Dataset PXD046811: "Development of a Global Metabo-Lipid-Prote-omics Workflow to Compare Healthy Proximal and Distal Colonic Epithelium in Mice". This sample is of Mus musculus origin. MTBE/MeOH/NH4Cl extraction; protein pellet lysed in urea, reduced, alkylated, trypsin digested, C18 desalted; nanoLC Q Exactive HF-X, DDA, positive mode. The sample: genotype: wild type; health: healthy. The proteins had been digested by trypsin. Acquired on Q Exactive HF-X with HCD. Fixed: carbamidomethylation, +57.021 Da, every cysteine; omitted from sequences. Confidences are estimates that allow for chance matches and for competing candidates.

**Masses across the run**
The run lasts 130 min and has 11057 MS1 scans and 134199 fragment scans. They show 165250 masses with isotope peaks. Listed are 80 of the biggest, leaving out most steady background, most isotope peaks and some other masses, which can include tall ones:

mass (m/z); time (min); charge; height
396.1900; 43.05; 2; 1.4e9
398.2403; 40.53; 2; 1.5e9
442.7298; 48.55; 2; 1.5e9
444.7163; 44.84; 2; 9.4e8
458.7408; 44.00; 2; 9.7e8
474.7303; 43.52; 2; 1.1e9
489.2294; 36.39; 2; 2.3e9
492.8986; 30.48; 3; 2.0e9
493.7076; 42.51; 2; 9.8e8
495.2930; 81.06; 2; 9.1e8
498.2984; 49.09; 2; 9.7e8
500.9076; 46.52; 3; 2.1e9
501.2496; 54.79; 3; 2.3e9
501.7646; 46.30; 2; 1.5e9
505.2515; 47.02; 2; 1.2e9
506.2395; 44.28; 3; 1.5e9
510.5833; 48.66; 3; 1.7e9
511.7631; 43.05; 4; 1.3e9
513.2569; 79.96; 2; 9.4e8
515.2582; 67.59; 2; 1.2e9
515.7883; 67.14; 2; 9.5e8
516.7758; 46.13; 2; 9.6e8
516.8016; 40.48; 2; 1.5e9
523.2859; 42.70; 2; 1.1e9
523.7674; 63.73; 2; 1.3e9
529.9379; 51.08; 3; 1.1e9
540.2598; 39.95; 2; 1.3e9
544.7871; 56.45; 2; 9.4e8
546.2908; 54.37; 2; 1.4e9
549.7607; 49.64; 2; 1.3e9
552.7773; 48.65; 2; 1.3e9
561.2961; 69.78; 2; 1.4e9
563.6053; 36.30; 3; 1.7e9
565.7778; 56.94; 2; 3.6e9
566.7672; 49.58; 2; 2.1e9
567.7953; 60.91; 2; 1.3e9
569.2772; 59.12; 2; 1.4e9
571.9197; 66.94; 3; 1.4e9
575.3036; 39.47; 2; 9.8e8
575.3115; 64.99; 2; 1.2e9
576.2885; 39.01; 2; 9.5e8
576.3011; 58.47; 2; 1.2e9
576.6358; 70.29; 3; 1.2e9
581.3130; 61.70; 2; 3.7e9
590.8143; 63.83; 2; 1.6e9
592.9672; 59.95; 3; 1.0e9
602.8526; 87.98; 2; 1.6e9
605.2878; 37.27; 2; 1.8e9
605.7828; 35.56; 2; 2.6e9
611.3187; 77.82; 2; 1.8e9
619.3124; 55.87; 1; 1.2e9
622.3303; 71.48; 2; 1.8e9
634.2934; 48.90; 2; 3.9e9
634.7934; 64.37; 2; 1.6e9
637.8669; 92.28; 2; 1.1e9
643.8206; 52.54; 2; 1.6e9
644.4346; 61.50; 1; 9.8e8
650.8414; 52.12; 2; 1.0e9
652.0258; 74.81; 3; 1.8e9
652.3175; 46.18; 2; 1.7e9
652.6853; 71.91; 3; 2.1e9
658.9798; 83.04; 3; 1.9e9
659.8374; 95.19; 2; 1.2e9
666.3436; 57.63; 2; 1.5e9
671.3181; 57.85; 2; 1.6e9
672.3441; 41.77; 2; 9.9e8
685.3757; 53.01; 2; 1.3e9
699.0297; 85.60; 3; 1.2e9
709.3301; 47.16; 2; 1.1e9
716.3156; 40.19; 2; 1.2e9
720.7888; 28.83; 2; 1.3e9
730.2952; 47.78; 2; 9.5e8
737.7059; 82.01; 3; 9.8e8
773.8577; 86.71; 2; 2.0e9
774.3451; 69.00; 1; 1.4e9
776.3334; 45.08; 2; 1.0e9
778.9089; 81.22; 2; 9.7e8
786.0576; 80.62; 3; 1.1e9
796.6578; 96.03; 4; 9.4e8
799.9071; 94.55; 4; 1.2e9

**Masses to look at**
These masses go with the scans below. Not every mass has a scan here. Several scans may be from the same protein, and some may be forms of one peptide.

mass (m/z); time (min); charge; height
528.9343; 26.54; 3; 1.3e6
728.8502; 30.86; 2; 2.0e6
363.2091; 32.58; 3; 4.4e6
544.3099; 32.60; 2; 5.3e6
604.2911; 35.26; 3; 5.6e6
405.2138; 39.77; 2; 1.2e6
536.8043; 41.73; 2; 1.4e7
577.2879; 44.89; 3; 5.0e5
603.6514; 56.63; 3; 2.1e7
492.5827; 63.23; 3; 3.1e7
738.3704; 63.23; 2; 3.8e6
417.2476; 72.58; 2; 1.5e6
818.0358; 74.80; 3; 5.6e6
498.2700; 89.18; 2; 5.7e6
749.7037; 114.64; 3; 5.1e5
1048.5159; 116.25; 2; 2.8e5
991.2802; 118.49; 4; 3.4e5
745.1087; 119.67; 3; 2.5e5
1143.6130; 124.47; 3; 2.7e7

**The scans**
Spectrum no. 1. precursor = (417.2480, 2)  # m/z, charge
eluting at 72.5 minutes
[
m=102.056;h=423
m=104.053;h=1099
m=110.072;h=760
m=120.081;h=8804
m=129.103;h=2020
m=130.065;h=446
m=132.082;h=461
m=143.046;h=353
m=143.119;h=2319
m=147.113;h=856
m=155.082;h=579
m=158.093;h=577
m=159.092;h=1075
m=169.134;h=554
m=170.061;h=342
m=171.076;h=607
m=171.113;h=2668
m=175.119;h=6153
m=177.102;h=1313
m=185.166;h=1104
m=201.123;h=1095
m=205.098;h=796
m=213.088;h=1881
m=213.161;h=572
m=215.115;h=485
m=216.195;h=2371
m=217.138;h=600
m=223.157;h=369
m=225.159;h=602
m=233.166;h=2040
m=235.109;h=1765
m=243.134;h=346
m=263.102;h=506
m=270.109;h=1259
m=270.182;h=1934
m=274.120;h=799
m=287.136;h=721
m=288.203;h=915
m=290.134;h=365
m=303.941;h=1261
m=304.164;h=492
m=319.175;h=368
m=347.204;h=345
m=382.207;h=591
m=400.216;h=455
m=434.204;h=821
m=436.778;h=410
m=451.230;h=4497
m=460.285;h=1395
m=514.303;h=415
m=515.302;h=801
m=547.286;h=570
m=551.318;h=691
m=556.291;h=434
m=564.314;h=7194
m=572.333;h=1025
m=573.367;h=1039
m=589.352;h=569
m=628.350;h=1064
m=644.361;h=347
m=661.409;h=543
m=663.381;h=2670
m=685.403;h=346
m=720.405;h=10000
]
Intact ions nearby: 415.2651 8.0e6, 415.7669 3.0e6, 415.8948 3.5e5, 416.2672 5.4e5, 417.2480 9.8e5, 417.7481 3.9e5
Peak assignments:
175.119  y1 +R
304.164  y2 +E
451.230  y3 +F
564.314  y4 +L
663.381  y5 +V
720.405  y6 +G
171.113  b2 +LG
270.182  b3 +V
158.093  y1-NH3
287.136  y2-NH3
434.204  y3-NH3
547.286  y4-NH3
143.119  a2
185.166  VL-CO internal
213.161  VL internal
102.056  imm E
120.081  imm F
Best hit: LGVLFER [almost certain, 99%]
From: Collagen alpha-1(XXVIII) chain (Col28a1, Q2UY11)

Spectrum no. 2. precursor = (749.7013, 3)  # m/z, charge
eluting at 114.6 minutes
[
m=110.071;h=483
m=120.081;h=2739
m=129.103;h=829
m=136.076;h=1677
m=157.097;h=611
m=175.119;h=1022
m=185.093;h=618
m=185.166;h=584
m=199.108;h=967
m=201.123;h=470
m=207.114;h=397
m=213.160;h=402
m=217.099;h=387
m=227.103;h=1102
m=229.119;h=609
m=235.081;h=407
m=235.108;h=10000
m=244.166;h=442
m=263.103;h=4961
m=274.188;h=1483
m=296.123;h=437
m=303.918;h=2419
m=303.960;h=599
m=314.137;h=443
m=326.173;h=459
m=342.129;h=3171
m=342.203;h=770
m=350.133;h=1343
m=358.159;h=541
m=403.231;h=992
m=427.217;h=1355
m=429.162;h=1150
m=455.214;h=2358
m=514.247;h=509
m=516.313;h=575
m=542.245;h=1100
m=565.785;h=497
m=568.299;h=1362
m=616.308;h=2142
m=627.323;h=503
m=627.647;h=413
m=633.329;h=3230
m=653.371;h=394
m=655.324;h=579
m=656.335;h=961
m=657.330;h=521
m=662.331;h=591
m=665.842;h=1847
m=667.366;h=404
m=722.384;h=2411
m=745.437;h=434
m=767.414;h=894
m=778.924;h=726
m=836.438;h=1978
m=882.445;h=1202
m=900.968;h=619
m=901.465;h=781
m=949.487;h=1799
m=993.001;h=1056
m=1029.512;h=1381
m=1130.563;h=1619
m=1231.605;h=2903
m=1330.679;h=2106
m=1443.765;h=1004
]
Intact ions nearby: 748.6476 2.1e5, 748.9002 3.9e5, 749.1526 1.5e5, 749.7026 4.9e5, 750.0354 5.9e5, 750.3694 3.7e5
Peak assignments:
175.119  y1 +R
274.188  y2 +V
403.231  y3 +E
516.313  y4 +I
653.371  y5 +H
767.414  y6 +N
882.445  y7 +N[Deamidated]
1029.512  y8 +F
1130.563  y9 +T
565.785  y9++
1231.605  y10 +T
616.308  y10++
1330.679  y11 +V
665.842  y11++
1443.765  y12 +I
722.384  y12++
778.924  y13++ +I
836.438  y14++ +D
900.968  y15++ +E
949.487  y16++ +P
633.329  y16+++
993.001  y17++ +S
263.103  b2 +DF
350.133  b3 +S
657.330  y11-NH3++
235.108  a2
157.097  SP-CO internal
185.093  SP internal
185.166  IV-CO internal
199.108  PE-CO internal
201.123  VT internal
213.160  IV internal
227.103  PE internal
229.119  DI internal
296.123  SPE-H2O internal
314.137  SPE internal
342.129  PED internal
342.203  DII internal
358.159  EDI internal
429.162  SPED internal
455.214  PEDI internal
568.299  PEDII internal
667.366  PEDIIV internal
110.071  imm H
120.081  imm F
901.465  y15++ M+1
Best hit: DFSPEDIIVTTFN[Deamidated]NHIEVR [highly likely, 95%]
From: Heat shock protein beta-7 (Hspb7, P35385)

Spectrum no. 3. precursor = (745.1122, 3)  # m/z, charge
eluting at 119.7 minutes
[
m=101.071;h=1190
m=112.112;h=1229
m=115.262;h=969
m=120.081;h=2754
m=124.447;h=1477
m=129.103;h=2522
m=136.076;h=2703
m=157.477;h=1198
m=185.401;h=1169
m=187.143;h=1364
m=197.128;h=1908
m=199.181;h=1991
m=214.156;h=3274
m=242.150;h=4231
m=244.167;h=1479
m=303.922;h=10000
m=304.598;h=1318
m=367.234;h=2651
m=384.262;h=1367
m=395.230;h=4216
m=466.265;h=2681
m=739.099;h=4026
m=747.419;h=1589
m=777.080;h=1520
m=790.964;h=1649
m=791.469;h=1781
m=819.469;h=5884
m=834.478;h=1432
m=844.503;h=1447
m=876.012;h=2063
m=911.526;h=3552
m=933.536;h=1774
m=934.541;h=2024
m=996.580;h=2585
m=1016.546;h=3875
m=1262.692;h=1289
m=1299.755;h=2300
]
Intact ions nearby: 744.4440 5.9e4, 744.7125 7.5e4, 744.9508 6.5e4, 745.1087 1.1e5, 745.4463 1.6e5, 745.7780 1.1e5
Peak assignments:
244.167  y2 +PK
844.503  y7
1016.546  y9 +GD
1299.755  y12 +GLL
790.964  y15++ +PAL
819.469  y16++ +G
876.012  y17++ +L
911.526  y18++ +A
996.580  y20++ +GL
242.150  b2 +QL
129.103  y1-H2O
395.230  b4-NH3
466.265  b5-NH3
101.071  a1
214.156  a2
739.099  prec-H2O+++
120.081  imm F
791.469  y15++ M+1
Best hit: QLGLALGPALGLLGDSFRPLPK [highly likely, 90%]
From: Collagen type V alpha 3 chain (Col5a3, Q9JLI2)

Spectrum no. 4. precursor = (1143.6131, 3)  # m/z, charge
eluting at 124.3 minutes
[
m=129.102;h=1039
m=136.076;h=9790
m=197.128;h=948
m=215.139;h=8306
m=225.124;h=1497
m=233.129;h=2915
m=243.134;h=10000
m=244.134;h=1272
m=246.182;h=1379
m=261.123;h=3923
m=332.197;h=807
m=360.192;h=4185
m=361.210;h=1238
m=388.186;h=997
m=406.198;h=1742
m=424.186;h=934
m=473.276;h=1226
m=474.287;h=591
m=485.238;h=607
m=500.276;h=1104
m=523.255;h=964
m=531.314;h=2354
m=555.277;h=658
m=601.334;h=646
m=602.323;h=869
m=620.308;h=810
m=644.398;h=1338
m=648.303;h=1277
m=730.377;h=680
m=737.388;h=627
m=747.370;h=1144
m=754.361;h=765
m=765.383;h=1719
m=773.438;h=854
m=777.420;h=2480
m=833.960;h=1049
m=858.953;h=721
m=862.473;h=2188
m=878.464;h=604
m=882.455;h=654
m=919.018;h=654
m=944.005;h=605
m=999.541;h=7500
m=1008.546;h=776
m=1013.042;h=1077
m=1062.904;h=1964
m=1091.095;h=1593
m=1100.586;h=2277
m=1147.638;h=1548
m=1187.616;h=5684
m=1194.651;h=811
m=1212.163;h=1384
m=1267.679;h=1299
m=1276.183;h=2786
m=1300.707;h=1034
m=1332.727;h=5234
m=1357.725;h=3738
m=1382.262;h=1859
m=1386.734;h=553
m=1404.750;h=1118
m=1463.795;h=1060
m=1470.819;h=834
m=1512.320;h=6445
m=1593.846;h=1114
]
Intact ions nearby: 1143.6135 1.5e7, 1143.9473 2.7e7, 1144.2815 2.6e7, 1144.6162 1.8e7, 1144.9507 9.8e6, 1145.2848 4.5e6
Peak assignments:
246.182  y2 +KV
361.210  y3 +D
474.287  y4 +L
531.314  y5 +G
644.398  y6 +L
773.438  y7 +E
999.541  y9 +PE
500.276  y9++
1100.586  y10 +T
1187.616  y11 +S
1300.707  y12 +I
1357.725  y13 +G
1470.819  y14 +L
1013.042  y19++
1091.095  y20++ +R
1147.638  y21++ +L
1212.163  y22++ +E
1276.183  y23++ +Q
1332.727  y24++ +I
1382.262  y25++ +V
1463.795  y26++ +Y
1512.320  y27++ +P
1008.546  y27+++
1593.846  y28++ +Y
1062.904  y28+++
243.134  b2 +EI
406.198  b3 +Y
765.383  b6 +PYV
878.464  b7 +I
1404.750  b11
1267.679  y23-NH3++
225.124  b2-H2O
388.186  b3-H2O
485.238  b4-H2O
648.303  b5-H2O
747.370  b6-H2O
1386.734  b11-H2O
215.139  a2
737.388  a6
233.129  YP-CO internal
261.123  YP internal
360.192  PYV internal
424.186  YPY internal
473.276  PYVI internal
523.255  YPYV internal
555.277  PTLNE internal
601.334  PYVIQ internal
730.377  PYVIQE internal
136.076  imm Y
Best hit: EIYPYVIQELRPTLNELGISTPEELGLDKV [almost certain, 99%]
From: Cytochrome c oxidase subunit 5A, mitochondrial (Cox5a, P12787)

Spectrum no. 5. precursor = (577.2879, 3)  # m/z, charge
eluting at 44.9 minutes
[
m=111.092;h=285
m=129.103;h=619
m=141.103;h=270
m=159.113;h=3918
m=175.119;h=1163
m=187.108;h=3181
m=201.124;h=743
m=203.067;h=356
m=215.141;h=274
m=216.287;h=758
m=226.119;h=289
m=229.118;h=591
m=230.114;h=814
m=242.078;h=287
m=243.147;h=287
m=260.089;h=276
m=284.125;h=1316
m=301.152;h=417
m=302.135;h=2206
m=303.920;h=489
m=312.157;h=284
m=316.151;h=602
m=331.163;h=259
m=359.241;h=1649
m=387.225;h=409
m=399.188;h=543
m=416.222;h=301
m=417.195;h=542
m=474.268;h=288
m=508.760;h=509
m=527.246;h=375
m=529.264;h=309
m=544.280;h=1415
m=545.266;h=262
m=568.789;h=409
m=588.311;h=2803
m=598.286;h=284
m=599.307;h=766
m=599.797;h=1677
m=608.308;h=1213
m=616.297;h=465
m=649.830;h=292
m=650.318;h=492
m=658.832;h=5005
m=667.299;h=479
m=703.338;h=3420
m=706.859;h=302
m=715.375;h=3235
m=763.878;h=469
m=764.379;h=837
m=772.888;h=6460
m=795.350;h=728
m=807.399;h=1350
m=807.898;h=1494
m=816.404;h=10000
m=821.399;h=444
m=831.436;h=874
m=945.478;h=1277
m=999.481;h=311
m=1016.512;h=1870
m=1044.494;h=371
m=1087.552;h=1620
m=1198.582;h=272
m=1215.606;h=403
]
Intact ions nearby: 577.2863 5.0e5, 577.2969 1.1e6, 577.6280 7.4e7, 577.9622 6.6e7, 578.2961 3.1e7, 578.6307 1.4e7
Peak assignments: nothing assigned
Best hit: not identified

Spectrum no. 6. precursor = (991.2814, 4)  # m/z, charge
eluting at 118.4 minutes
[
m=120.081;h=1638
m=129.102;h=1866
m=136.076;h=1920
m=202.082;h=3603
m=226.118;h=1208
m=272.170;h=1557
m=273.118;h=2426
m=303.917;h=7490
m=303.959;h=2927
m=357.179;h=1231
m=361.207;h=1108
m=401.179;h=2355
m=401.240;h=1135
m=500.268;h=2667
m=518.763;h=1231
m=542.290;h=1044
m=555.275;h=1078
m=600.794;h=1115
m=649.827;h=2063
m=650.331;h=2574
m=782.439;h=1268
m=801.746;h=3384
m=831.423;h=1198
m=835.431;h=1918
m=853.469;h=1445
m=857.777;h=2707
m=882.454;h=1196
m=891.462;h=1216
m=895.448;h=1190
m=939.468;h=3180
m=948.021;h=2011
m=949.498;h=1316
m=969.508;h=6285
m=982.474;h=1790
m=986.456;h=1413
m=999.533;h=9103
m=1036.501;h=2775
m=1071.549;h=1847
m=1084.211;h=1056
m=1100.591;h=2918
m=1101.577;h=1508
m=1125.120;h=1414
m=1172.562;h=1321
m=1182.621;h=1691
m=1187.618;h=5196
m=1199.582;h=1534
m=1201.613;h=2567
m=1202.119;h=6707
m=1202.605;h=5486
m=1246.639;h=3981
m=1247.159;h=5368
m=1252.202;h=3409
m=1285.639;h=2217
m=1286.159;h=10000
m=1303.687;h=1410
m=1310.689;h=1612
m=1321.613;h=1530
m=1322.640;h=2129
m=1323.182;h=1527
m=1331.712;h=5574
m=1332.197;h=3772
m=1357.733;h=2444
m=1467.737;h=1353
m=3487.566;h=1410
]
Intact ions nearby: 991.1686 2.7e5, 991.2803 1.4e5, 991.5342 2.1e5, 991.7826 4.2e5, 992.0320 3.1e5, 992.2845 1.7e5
Peak assignments:
361.207  y3 +DKV
999.533  y9
500.268  y9++
1100.591  y10 +T
1187.618  y11 +S
1357.733  y13 +GI
226.118  b3 +AGP
939.468  b8
1036.501  b9 +P
518.763  b9++
1199.582  b10 +Y
649.827  b11++ +V
891.462  b15++
969.508  b16++ +R
1125.120  b19++ +PTL
1246.639  b21++ +NE
831.423  b21+++
1331.712  b23++ +LG
542.290  y10-NH3++
882.454  b15-H2O++
1323.182  b23-NH3++
357.179  LNE internal
555.275  PTLNE internal
136.076  imm Y
650.331  b11++ M+1
Best hit: AGPHK[Carbamyl]EIYPYVIQELRPTLNELGISTPEELGLDKV [less likely, 25%]
From: Cytochrome c oxidase subunit 5A, mitochondrial (Cox5a, P12787), if the peptide is right

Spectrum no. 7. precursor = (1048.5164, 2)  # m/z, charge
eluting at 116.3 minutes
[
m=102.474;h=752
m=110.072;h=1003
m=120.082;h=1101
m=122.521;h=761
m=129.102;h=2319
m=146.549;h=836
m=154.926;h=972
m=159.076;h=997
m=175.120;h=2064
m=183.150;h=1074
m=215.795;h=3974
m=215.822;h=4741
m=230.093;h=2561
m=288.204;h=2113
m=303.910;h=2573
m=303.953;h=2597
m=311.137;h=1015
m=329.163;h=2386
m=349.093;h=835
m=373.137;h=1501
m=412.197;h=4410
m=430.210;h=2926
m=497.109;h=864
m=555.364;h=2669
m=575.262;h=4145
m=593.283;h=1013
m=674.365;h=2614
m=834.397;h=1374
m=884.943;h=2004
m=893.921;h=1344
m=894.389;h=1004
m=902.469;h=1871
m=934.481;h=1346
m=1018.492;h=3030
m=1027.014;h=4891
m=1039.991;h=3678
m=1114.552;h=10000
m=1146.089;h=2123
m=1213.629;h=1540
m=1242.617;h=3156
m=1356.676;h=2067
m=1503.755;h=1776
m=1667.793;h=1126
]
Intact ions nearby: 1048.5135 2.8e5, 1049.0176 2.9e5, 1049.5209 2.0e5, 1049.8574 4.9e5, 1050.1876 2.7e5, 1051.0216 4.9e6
Peak assignments:
175.120  y1 +R
288.204  y2 +L
674.365  y5 +AWE
902.469  y7 +ID
1114.552  y9 +PD
1356.676  y11 +NK
1503.755  y12 +F
230.093  b1 +[Carbamyl]-W
329.163  b2 +V
430.210  b3 +T
593.283  b4 +Y
412.197  b3-H2O
575.262  b4-H2O
1039.991  prec-NH3++
311.137  YF internal
120.082  imm F
Best hit: [Carbamyl]-WVTYFNKPDIDAWELR [highly likely, 90%]
From: Cytochrome c oxidase subunit 5A, mitochondrial (Cox5a, P12787)

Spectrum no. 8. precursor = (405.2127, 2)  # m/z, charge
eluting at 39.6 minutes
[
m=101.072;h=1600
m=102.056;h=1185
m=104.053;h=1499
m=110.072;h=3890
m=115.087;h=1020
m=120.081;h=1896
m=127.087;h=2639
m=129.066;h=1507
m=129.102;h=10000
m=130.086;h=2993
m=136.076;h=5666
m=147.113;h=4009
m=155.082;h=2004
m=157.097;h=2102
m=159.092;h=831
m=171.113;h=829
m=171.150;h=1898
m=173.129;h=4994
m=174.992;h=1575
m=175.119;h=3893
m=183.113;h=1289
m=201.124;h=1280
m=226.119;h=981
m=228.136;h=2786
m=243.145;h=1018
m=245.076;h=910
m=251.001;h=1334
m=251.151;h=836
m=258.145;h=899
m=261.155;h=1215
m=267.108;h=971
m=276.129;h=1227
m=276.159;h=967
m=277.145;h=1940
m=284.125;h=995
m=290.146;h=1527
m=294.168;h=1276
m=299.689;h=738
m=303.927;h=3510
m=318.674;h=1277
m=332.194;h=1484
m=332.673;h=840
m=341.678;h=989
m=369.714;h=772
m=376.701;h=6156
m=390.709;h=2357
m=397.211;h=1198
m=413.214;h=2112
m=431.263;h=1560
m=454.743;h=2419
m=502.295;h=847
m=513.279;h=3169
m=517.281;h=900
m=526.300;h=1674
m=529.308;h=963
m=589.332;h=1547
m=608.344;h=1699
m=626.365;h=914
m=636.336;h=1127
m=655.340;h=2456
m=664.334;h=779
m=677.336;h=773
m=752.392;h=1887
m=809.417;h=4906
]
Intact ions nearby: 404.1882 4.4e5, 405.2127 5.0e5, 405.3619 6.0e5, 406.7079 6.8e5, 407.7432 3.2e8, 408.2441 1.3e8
Peak assignments:
147.113  y1 +K
276.159  y2 +E
413.214  y3 +H
526.300  y4 +L
655.340  y5 +E
752.392  y6 +P
376.701  y6++
155.082  b2 +GP
284.125  b3 +E
397.211  b4 +L
129.102  y1-H2O
130.086  y1-NH3
258.145  y2-H2O
127.087  a2
809.417  prec
102.056  imm E
110.072  imm H
Best hit: GPELHEK [almost certain, 99%]
From: Plectin (Plec, Q9QXS1)

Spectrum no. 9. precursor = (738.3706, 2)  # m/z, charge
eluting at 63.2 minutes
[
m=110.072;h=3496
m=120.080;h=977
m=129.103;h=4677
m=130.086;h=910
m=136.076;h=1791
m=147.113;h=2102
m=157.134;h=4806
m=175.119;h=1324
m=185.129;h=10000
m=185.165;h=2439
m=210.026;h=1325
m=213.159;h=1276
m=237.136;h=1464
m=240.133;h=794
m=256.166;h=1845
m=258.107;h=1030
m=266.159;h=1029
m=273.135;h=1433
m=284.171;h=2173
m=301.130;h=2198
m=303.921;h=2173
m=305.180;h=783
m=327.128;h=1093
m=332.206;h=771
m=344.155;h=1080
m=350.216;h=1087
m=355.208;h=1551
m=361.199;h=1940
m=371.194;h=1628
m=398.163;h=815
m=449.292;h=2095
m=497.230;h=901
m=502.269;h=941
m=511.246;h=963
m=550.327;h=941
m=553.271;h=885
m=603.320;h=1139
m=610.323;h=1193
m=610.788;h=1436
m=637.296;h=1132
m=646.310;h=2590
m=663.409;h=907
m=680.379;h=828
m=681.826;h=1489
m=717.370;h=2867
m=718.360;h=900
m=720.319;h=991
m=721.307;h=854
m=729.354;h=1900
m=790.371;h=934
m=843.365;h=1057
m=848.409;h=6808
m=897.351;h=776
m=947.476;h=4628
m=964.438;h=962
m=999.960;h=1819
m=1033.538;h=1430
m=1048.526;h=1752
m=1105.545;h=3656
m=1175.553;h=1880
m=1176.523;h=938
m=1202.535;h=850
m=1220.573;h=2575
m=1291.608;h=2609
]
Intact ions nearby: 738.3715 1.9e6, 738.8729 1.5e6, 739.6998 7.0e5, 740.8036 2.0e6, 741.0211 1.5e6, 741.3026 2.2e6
Peak assignments:
147.113  y1 +K
284.171  y2 +H
355.208  y3 +A
502.269  y4 +F
603.320  y5 +T
717.370  y6 +N
848.409  y7 +M
947.476  y8 +V
1048.526  y9 +T
1105.545  y10 +G
553.271  y10++
1220.573  y11 +D
610.788  y11++
1291.608  y12 +A
646.310  y12++
681.826  y13++ +A
185.129  b2 +LA
256.166  b3 +A
371.194  b4 +D
129.103  y1-H2O
130.086  y1-NH3
266.159  y2-H2O
637.296  y12-H2O++
511.246  b6-H2O
610.323  b7-H2O
1175.553  b12-NH3
157.134  a2
729.354  prec-H2O++
258.107  AAD internal
110.072  imm H
120.080  imm F
Best hit: LAADGTVMNTFAHK [almost certain, 99%]
From: Heat shock protein beta-7 (Hspb7, P35385)

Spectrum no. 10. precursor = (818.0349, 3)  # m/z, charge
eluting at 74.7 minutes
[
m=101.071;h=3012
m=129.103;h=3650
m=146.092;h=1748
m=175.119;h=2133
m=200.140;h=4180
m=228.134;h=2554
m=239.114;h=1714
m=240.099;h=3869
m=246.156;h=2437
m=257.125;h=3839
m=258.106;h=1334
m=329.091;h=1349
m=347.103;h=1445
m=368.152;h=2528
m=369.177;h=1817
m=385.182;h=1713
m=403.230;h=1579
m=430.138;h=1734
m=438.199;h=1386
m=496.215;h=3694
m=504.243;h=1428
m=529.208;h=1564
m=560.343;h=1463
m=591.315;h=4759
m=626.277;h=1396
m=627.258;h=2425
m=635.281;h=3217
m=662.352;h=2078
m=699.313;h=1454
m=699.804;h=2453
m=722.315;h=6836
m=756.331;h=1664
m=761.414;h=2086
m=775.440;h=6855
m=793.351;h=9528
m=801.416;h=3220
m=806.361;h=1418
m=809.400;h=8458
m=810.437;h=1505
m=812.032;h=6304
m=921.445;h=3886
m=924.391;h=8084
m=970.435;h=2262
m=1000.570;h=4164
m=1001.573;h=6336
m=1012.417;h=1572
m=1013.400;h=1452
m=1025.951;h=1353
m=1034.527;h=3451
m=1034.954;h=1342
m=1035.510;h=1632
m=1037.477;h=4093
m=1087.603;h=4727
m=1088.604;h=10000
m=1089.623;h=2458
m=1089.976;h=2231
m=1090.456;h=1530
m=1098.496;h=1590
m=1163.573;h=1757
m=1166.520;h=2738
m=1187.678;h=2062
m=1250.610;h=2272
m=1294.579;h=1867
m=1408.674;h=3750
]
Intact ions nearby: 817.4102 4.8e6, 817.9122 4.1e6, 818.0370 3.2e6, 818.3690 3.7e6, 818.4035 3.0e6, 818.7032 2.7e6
Peak assignments:
175.119  y1 +R
246.156  y2 +A
504.243  y4 +EE
635.281  y5 +M
722.315  y6 +S
793.351  y7 +A
924.391  y8 +M
1037.477  y9 +L
1166.520  y10 +E
1294.579  y11 +Q
970.435  y16++
1098.496  y18++ +QQ
257.125  b2 +QQ
385.182  b3 +Q
1025.951  y17-NH3++
1089.976  y18-NH3++
239.114  b2-H2O
240.099  b2-NH3
496.215  b4-NH3
626.277  b5-H2O
627.258  b5-NH3
1012.417  b8-H2O
1013.400  b8-NH3
699.313  b11-H2O++
699.804  b11-NH3++
101.071  a1
812.032  prec-H2O+++
258.106  EQ internal
Best hit: QQQQMEQEKQELMASMEEAR [almost certain, 99%]
From: Plectin (Plec, Q9QXS1)
Another precursor seems to contribute: EGCTVSPETISLNVK, charge 2, m/z 817.41; its peaks: b3 347.103, y5 560.343, y9 1000.570, y10 1087.603

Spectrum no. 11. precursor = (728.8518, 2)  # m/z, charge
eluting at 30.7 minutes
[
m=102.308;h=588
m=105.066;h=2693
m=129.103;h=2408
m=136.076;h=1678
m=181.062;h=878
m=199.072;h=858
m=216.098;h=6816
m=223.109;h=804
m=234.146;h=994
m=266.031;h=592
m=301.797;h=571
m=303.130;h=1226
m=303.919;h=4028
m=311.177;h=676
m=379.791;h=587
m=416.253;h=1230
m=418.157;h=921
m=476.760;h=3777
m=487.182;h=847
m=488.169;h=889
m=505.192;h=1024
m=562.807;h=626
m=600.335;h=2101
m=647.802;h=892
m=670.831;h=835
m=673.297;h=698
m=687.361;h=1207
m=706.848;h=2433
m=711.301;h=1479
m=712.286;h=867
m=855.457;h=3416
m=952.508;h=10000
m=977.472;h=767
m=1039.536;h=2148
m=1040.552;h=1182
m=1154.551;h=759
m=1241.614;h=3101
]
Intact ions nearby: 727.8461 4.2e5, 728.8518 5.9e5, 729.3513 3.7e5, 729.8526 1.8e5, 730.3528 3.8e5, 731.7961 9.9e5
Peak assignments:
416.253  y4
600.335  y6 +PS
687.361  y7 +S
855.457  y9 +PA
952.508  y10 +P
476.760  y10++
1039.536  y11 +S
1154.551  y12 +D
1241.614  y13 +S
216.098  b2 +SQ
303.130  b3 +S
418.157  b4 +D
505.192  b5 +S
129.103  y1-H2O
199.072  b2-NH3
487.182  b5-H2O
488.169  b5-NH3
Best hit: SQSDSPPASPSPTAK [almost certain, 99%]
From: Protein phosphatase 1, regulatory subunit 12B (Ppp1r12b, A0A571BGD8)

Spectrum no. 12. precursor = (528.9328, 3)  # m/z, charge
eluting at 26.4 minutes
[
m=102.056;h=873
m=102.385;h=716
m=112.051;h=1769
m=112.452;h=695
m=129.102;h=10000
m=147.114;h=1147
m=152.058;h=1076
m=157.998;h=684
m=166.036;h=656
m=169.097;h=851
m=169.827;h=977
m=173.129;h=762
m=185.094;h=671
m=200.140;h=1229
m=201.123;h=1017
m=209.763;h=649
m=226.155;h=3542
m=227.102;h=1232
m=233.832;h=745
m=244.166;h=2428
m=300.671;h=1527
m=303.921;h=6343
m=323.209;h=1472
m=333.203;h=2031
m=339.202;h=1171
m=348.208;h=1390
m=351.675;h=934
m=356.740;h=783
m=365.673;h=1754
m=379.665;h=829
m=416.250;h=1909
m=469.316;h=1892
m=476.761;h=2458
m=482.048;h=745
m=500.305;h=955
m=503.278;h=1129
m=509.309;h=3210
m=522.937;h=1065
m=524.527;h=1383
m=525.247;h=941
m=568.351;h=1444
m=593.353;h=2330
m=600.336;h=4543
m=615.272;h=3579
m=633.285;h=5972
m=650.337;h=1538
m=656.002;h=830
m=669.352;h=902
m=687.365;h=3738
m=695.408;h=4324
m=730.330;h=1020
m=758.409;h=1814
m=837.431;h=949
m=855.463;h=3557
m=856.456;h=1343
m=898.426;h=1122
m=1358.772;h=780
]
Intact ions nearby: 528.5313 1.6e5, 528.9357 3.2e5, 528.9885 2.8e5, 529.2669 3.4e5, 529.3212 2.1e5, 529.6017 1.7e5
Relative to scan 11, this peptide measures about 128.09 Da heavier. The peaks in common include that scan's y4, y6, y7, y9 and y10++. Shifted by that mass: that scan's b5 to 633.285 (b6 here).
Peak assignments:
147.114  y1 +K
416.250  y4 +PTA
503.278  y5 +S
600.336  y6 +P
300.671  y6++
687.365  y7 +S
758.409  y8 +A
855.463  y9 +P
476.761  y10++ +P
633.285  b6
730.330  b7 +P
365.673  b7++
898.426  b9 +PA
129.102  y1-H2O
200.140  y2-H2O
201.123  y2-NH3
669.352  y7-H2O
837.431  y9-H2O
615.272  b6-H2O
522.937  prec-H2O+++
Best hit: KSQSDSPPASPSPTAK [almost certain, 99%]
From: Protein phosphatase 1, regulatory subunit 12B (Ppp1r12b, A0A571BGD8)

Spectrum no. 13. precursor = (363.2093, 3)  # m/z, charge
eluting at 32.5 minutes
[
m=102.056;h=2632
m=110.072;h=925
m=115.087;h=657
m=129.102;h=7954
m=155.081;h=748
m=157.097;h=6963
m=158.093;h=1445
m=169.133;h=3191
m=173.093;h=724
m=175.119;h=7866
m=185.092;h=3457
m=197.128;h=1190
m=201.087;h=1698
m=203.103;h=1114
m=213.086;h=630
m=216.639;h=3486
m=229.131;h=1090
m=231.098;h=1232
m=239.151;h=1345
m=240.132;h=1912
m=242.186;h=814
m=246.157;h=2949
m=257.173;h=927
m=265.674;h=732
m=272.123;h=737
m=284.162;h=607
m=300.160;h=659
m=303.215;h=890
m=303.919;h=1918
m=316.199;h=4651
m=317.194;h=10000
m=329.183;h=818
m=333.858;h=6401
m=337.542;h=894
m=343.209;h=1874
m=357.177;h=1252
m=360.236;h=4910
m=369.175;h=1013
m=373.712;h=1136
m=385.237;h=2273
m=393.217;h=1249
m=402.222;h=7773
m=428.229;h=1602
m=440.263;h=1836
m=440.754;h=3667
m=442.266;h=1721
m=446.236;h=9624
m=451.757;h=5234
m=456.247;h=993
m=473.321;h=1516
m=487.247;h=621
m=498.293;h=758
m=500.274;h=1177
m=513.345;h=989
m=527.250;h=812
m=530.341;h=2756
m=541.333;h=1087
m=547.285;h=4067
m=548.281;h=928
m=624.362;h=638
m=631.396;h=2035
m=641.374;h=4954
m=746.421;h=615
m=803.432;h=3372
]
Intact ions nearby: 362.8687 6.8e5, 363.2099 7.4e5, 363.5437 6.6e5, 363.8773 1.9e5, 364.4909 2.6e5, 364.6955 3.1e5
Peak assignments:
175.119  y1 +R
246.157  y2 +A
317.194  y3 +A
446.236  y4 +E
547.285  y5 +T
242.186  b2 +LK
442.266  b4 +AE
541.333  b5 +V
158.093  y1-NH3
229.131  y2-NH3
428.229  y4-H2O
272.123  EAA internal
329.183  KAE internal
102.056  imm E
Best hit: LKAEVTEAAR [almost certain, 99%]
From: Plectin (Plec, Q9QXS1)
Another precursor seems to contribute: SPVGDTGLGKR, charge 3, m/z 362.87; its peaks: b2 185.092, b3 284.162, y2 303.215, y3 360.236, y4 473.321, y5 530.341, y7 746.421

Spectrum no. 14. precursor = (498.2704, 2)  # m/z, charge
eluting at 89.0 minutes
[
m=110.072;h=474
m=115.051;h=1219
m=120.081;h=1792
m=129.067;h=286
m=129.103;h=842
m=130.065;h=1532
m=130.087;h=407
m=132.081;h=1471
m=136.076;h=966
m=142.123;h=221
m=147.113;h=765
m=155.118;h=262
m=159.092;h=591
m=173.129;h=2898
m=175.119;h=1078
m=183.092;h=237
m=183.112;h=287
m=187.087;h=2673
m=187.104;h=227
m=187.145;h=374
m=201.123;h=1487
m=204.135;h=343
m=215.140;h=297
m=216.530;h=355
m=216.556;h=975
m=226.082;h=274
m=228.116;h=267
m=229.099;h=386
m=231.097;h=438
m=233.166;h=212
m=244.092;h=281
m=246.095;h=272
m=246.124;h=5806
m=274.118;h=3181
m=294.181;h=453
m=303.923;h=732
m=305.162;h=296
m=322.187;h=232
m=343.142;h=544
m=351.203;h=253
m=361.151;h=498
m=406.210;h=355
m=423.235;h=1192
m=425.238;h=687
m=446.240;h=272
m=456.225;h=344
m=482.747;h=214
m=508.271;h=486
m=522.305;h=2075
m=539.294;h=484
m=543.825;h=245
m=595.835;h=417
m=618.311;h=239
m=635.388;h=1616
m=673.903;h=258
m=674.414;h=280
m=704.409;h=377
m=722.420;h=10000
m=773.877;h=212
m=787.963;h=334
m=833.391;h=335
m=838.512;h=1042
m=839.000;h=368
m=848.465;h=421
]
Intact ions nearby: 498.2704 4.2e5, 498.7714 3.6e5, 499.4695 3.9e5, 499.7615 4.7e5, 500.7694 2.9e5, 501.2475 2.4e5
Peak assignments:
175.119  y1 +R
322.187  y2 +F
423.235  y3 +T
522.305  y4 +V
635.388  y5 +L
722.420  y6 +S
274.118  b2 +SW
361.151  b3 +S
305.162  y2-NH3
406.210  y3-NH3
704.409  y6-H2O
446.240  y7-NH3++
343.142  b3-H2O
456.225  b4-H2O
246.124  a2
173.129  SL-CO internal
183.112  SL-H2O internal
201.123  SL internal
120.081  imm F
159.092  imm W
Best hit: SWSLVTFR [almost certain, 99%]
From: Plectin (Plec, Q9QXS1)

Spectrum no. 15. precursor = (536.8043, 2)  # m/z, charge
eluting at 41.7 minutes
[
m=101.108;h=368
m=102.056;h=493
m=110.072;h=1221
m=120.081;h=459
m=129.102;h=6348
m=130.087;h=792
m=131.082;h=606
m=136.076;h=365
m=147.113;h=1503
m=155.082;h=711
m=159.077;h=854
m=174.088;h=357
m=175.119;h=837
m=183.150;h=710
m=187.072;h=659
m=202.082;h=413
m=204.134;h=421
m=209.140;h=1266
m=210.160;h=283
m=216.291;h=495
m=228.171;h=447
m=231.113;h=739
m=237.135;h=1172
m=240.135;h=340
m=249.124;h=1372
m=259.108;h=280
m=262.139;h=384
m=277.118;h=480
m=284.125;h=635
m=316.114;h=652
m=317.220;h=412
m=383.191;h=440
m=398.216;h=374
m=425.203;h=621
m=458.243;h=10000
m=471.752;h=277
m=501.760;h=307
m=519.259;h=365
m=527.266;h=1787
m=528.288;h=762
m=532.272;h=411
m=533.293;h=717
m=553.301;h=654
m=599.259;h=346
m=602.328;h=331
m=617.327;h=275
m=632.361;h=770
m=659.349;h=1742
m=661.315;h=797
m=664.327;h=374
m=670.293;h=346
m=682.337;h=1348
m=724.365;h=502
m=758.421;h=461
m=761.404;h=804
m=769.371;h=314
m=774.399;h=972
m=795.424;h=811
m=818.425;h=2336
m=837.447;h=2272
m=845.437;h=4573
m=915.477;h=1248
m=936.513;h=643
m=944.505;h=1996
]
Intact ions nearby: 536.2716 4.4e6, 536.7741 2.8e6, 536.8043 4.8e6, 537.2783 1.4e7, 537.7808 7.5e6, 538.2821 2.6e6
Peak assignments:
175.119  y1 +R
532.272  y4 +EVE
661.315  y5 +E
774.399  y6 +L
845.437  y7 +A
944.505  y8 +V
228.171  b2 +KV
210.160  b2-H2O
101.108  a1
528.288  prec-NH3++
102.056  imm E
Best hit: KVALEEVER [almost certain, 99%]
From: Plectin (Plec, Q9QXS1)
Another precursor seems to contribute: ASPGEVTDAVK, charge 2, m/z 537.28; its peaks: y1 147.113, b2 159.077, y3 317.220, y5 533.293, y6 632.361, y7 761.404, y8 818.425, y9 915.477

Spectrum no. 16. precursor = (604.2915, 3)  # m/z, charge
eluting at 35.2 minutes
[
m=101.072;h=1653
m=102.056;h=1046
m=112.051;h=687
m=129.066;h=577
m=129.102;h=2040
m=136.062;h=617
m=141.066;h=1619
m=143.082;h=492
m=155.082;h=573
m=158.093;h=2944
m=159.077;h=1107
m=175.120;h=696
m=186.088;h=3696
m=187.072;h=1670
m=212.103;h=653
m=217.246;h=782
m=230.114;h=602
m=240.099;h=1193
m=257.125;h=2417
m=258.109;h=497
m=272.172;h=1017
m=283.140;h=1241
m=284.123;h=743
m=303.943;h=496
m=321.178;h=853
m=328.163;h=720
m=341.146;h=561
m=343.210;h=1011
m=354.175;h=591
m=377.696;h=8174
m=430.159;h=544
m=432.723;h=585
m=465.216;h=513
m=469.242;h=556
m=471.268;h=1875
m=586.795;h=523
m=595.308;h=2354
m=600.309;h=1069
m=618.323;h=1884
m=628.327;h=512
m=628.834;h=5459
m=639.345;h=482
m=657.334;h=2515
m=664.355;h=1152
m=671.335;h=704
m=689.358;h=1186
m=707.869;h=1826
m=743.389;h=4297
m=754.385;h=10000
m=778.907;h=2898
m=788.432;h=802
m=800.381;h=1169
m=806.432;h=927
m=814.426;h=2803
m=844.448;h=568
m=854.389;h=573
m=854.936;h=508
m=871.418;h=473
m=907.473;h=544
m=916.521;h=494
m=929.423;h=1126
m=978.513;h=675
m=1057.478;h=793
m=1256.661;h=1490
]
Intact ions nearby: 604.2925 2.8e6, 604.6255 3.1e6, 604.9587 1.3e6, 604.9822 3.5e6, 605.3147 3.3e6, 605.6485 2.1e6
Peak assignments:
175.120  y1 +R
272.172  y2 +P
343.210  y3 +A
471.268  y4 +Q
600.309  y5 +E
657.334  y6 +G
754.385  y7 +P
377.696  y7++
187.072  b2 +AD
430.159  b4 +NE
671.335  b6 +KL
800.381  b7 +E
929.423  b8 +E
465.216  b8++
1057.478  b9 +Q
158.093  y1-NH3
432.723  y8-H2O++
159.077  a2
283.140  QPG internal
284.123  PGE internal
101.072  imm Q
102.056  imm E
Best hit: ADNEKLEEQPGEQAPR [almost certain, 99%]
From: Hepatoma-derived growth factor-related protein 2 (Hdgfl2, Q3UMU9)
Another precursor seems to contribute: NAAAASAPGADKVAPGTSTR, charge 3, m/z 604.98; its peaks: b2 186.088, b3 257.125, b4 328.163, y6 618.323, y7 689.358, y8 788.432, y9 916.521, y13 1256.661

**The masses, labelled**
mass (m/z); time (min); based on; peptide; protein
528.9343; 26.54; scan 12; KSQSDSPPASPSPTAK; Ppp1r12b
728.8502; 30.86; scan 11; SQSDSPPASPSPTAK; Ppp1r12b
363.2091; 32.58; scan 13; LKAEVTEAAR; Plec
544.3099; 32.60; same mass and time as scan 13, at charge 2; LKAEVTEAAR; Plec
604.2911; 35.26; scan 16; ADNEKLEEQPGEQAPR; Hdgfl2
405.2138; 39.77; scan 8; GPELHEK; Plec
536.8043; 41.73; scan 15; KVALEEVER; Plec
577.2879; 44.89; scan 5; no label; -
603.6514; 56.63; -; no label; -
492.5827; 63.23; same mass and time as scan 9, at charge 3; LAADGTVMNTFAHK; Hspb7
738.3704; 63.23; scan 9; LAADGTVMNTFAHK; Hspb7
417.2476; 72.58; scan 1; LGVLFER; Col28a1
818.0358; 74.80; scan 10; QQQQMEQEKQELMASMEEAR; Plec
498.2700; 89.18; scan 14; SWSLVTFR; Plec
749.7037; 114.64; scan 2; DFSPEDIIVTTFN[Deamidated]NHIEVR; Hspb7
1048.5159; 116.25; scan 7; [Carbamyl]-WVTYFNKPDIDAWELR; Cox5a
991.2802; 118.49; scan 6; AGPHK[Carbamyl]EIYPYVIQELRPTLNELGISTPEELGLDKV (only a guess); Cox5a, if the peptide is right
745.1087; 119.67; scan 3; QLGLALGPALGLLGDSFRPLPK; Col5a3
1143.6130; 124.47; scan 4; EIYPYVIQELRPTLNELGISTPEELGLDKV; Cox5a

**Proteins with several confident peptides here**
- Scans 2 and 9: 2 peptides of Heat shock protein beta-7 (Hspb7, P35385). These scans cover residues 89-107 and 111-124 of its 169 residues.
- Scans 4 and 7: 2 peptides of Cytochrome c oxidase subunit 5A, mitochondrial (Cox5a, P12787). These scans cover residues 52-67 and 117-146 of its 146 residues. Scan 6 may belong here too.
- Scans 8, 10, 13, 14 and 15: 5 peptides of Plectin (Plec, Q9QXS1). These scans cover residues 1053-1060, 2150-2158, 2357-2366, 2682-2701 and 3232-3238 of its 4691 residues.
- Scans 11 and 12: 2 peptides of Protein phosphatase 1, regulatory subunit 12B (Ppp1r12b, A0A571BGD8). These scans cover residues 16-31 of its 186 residues.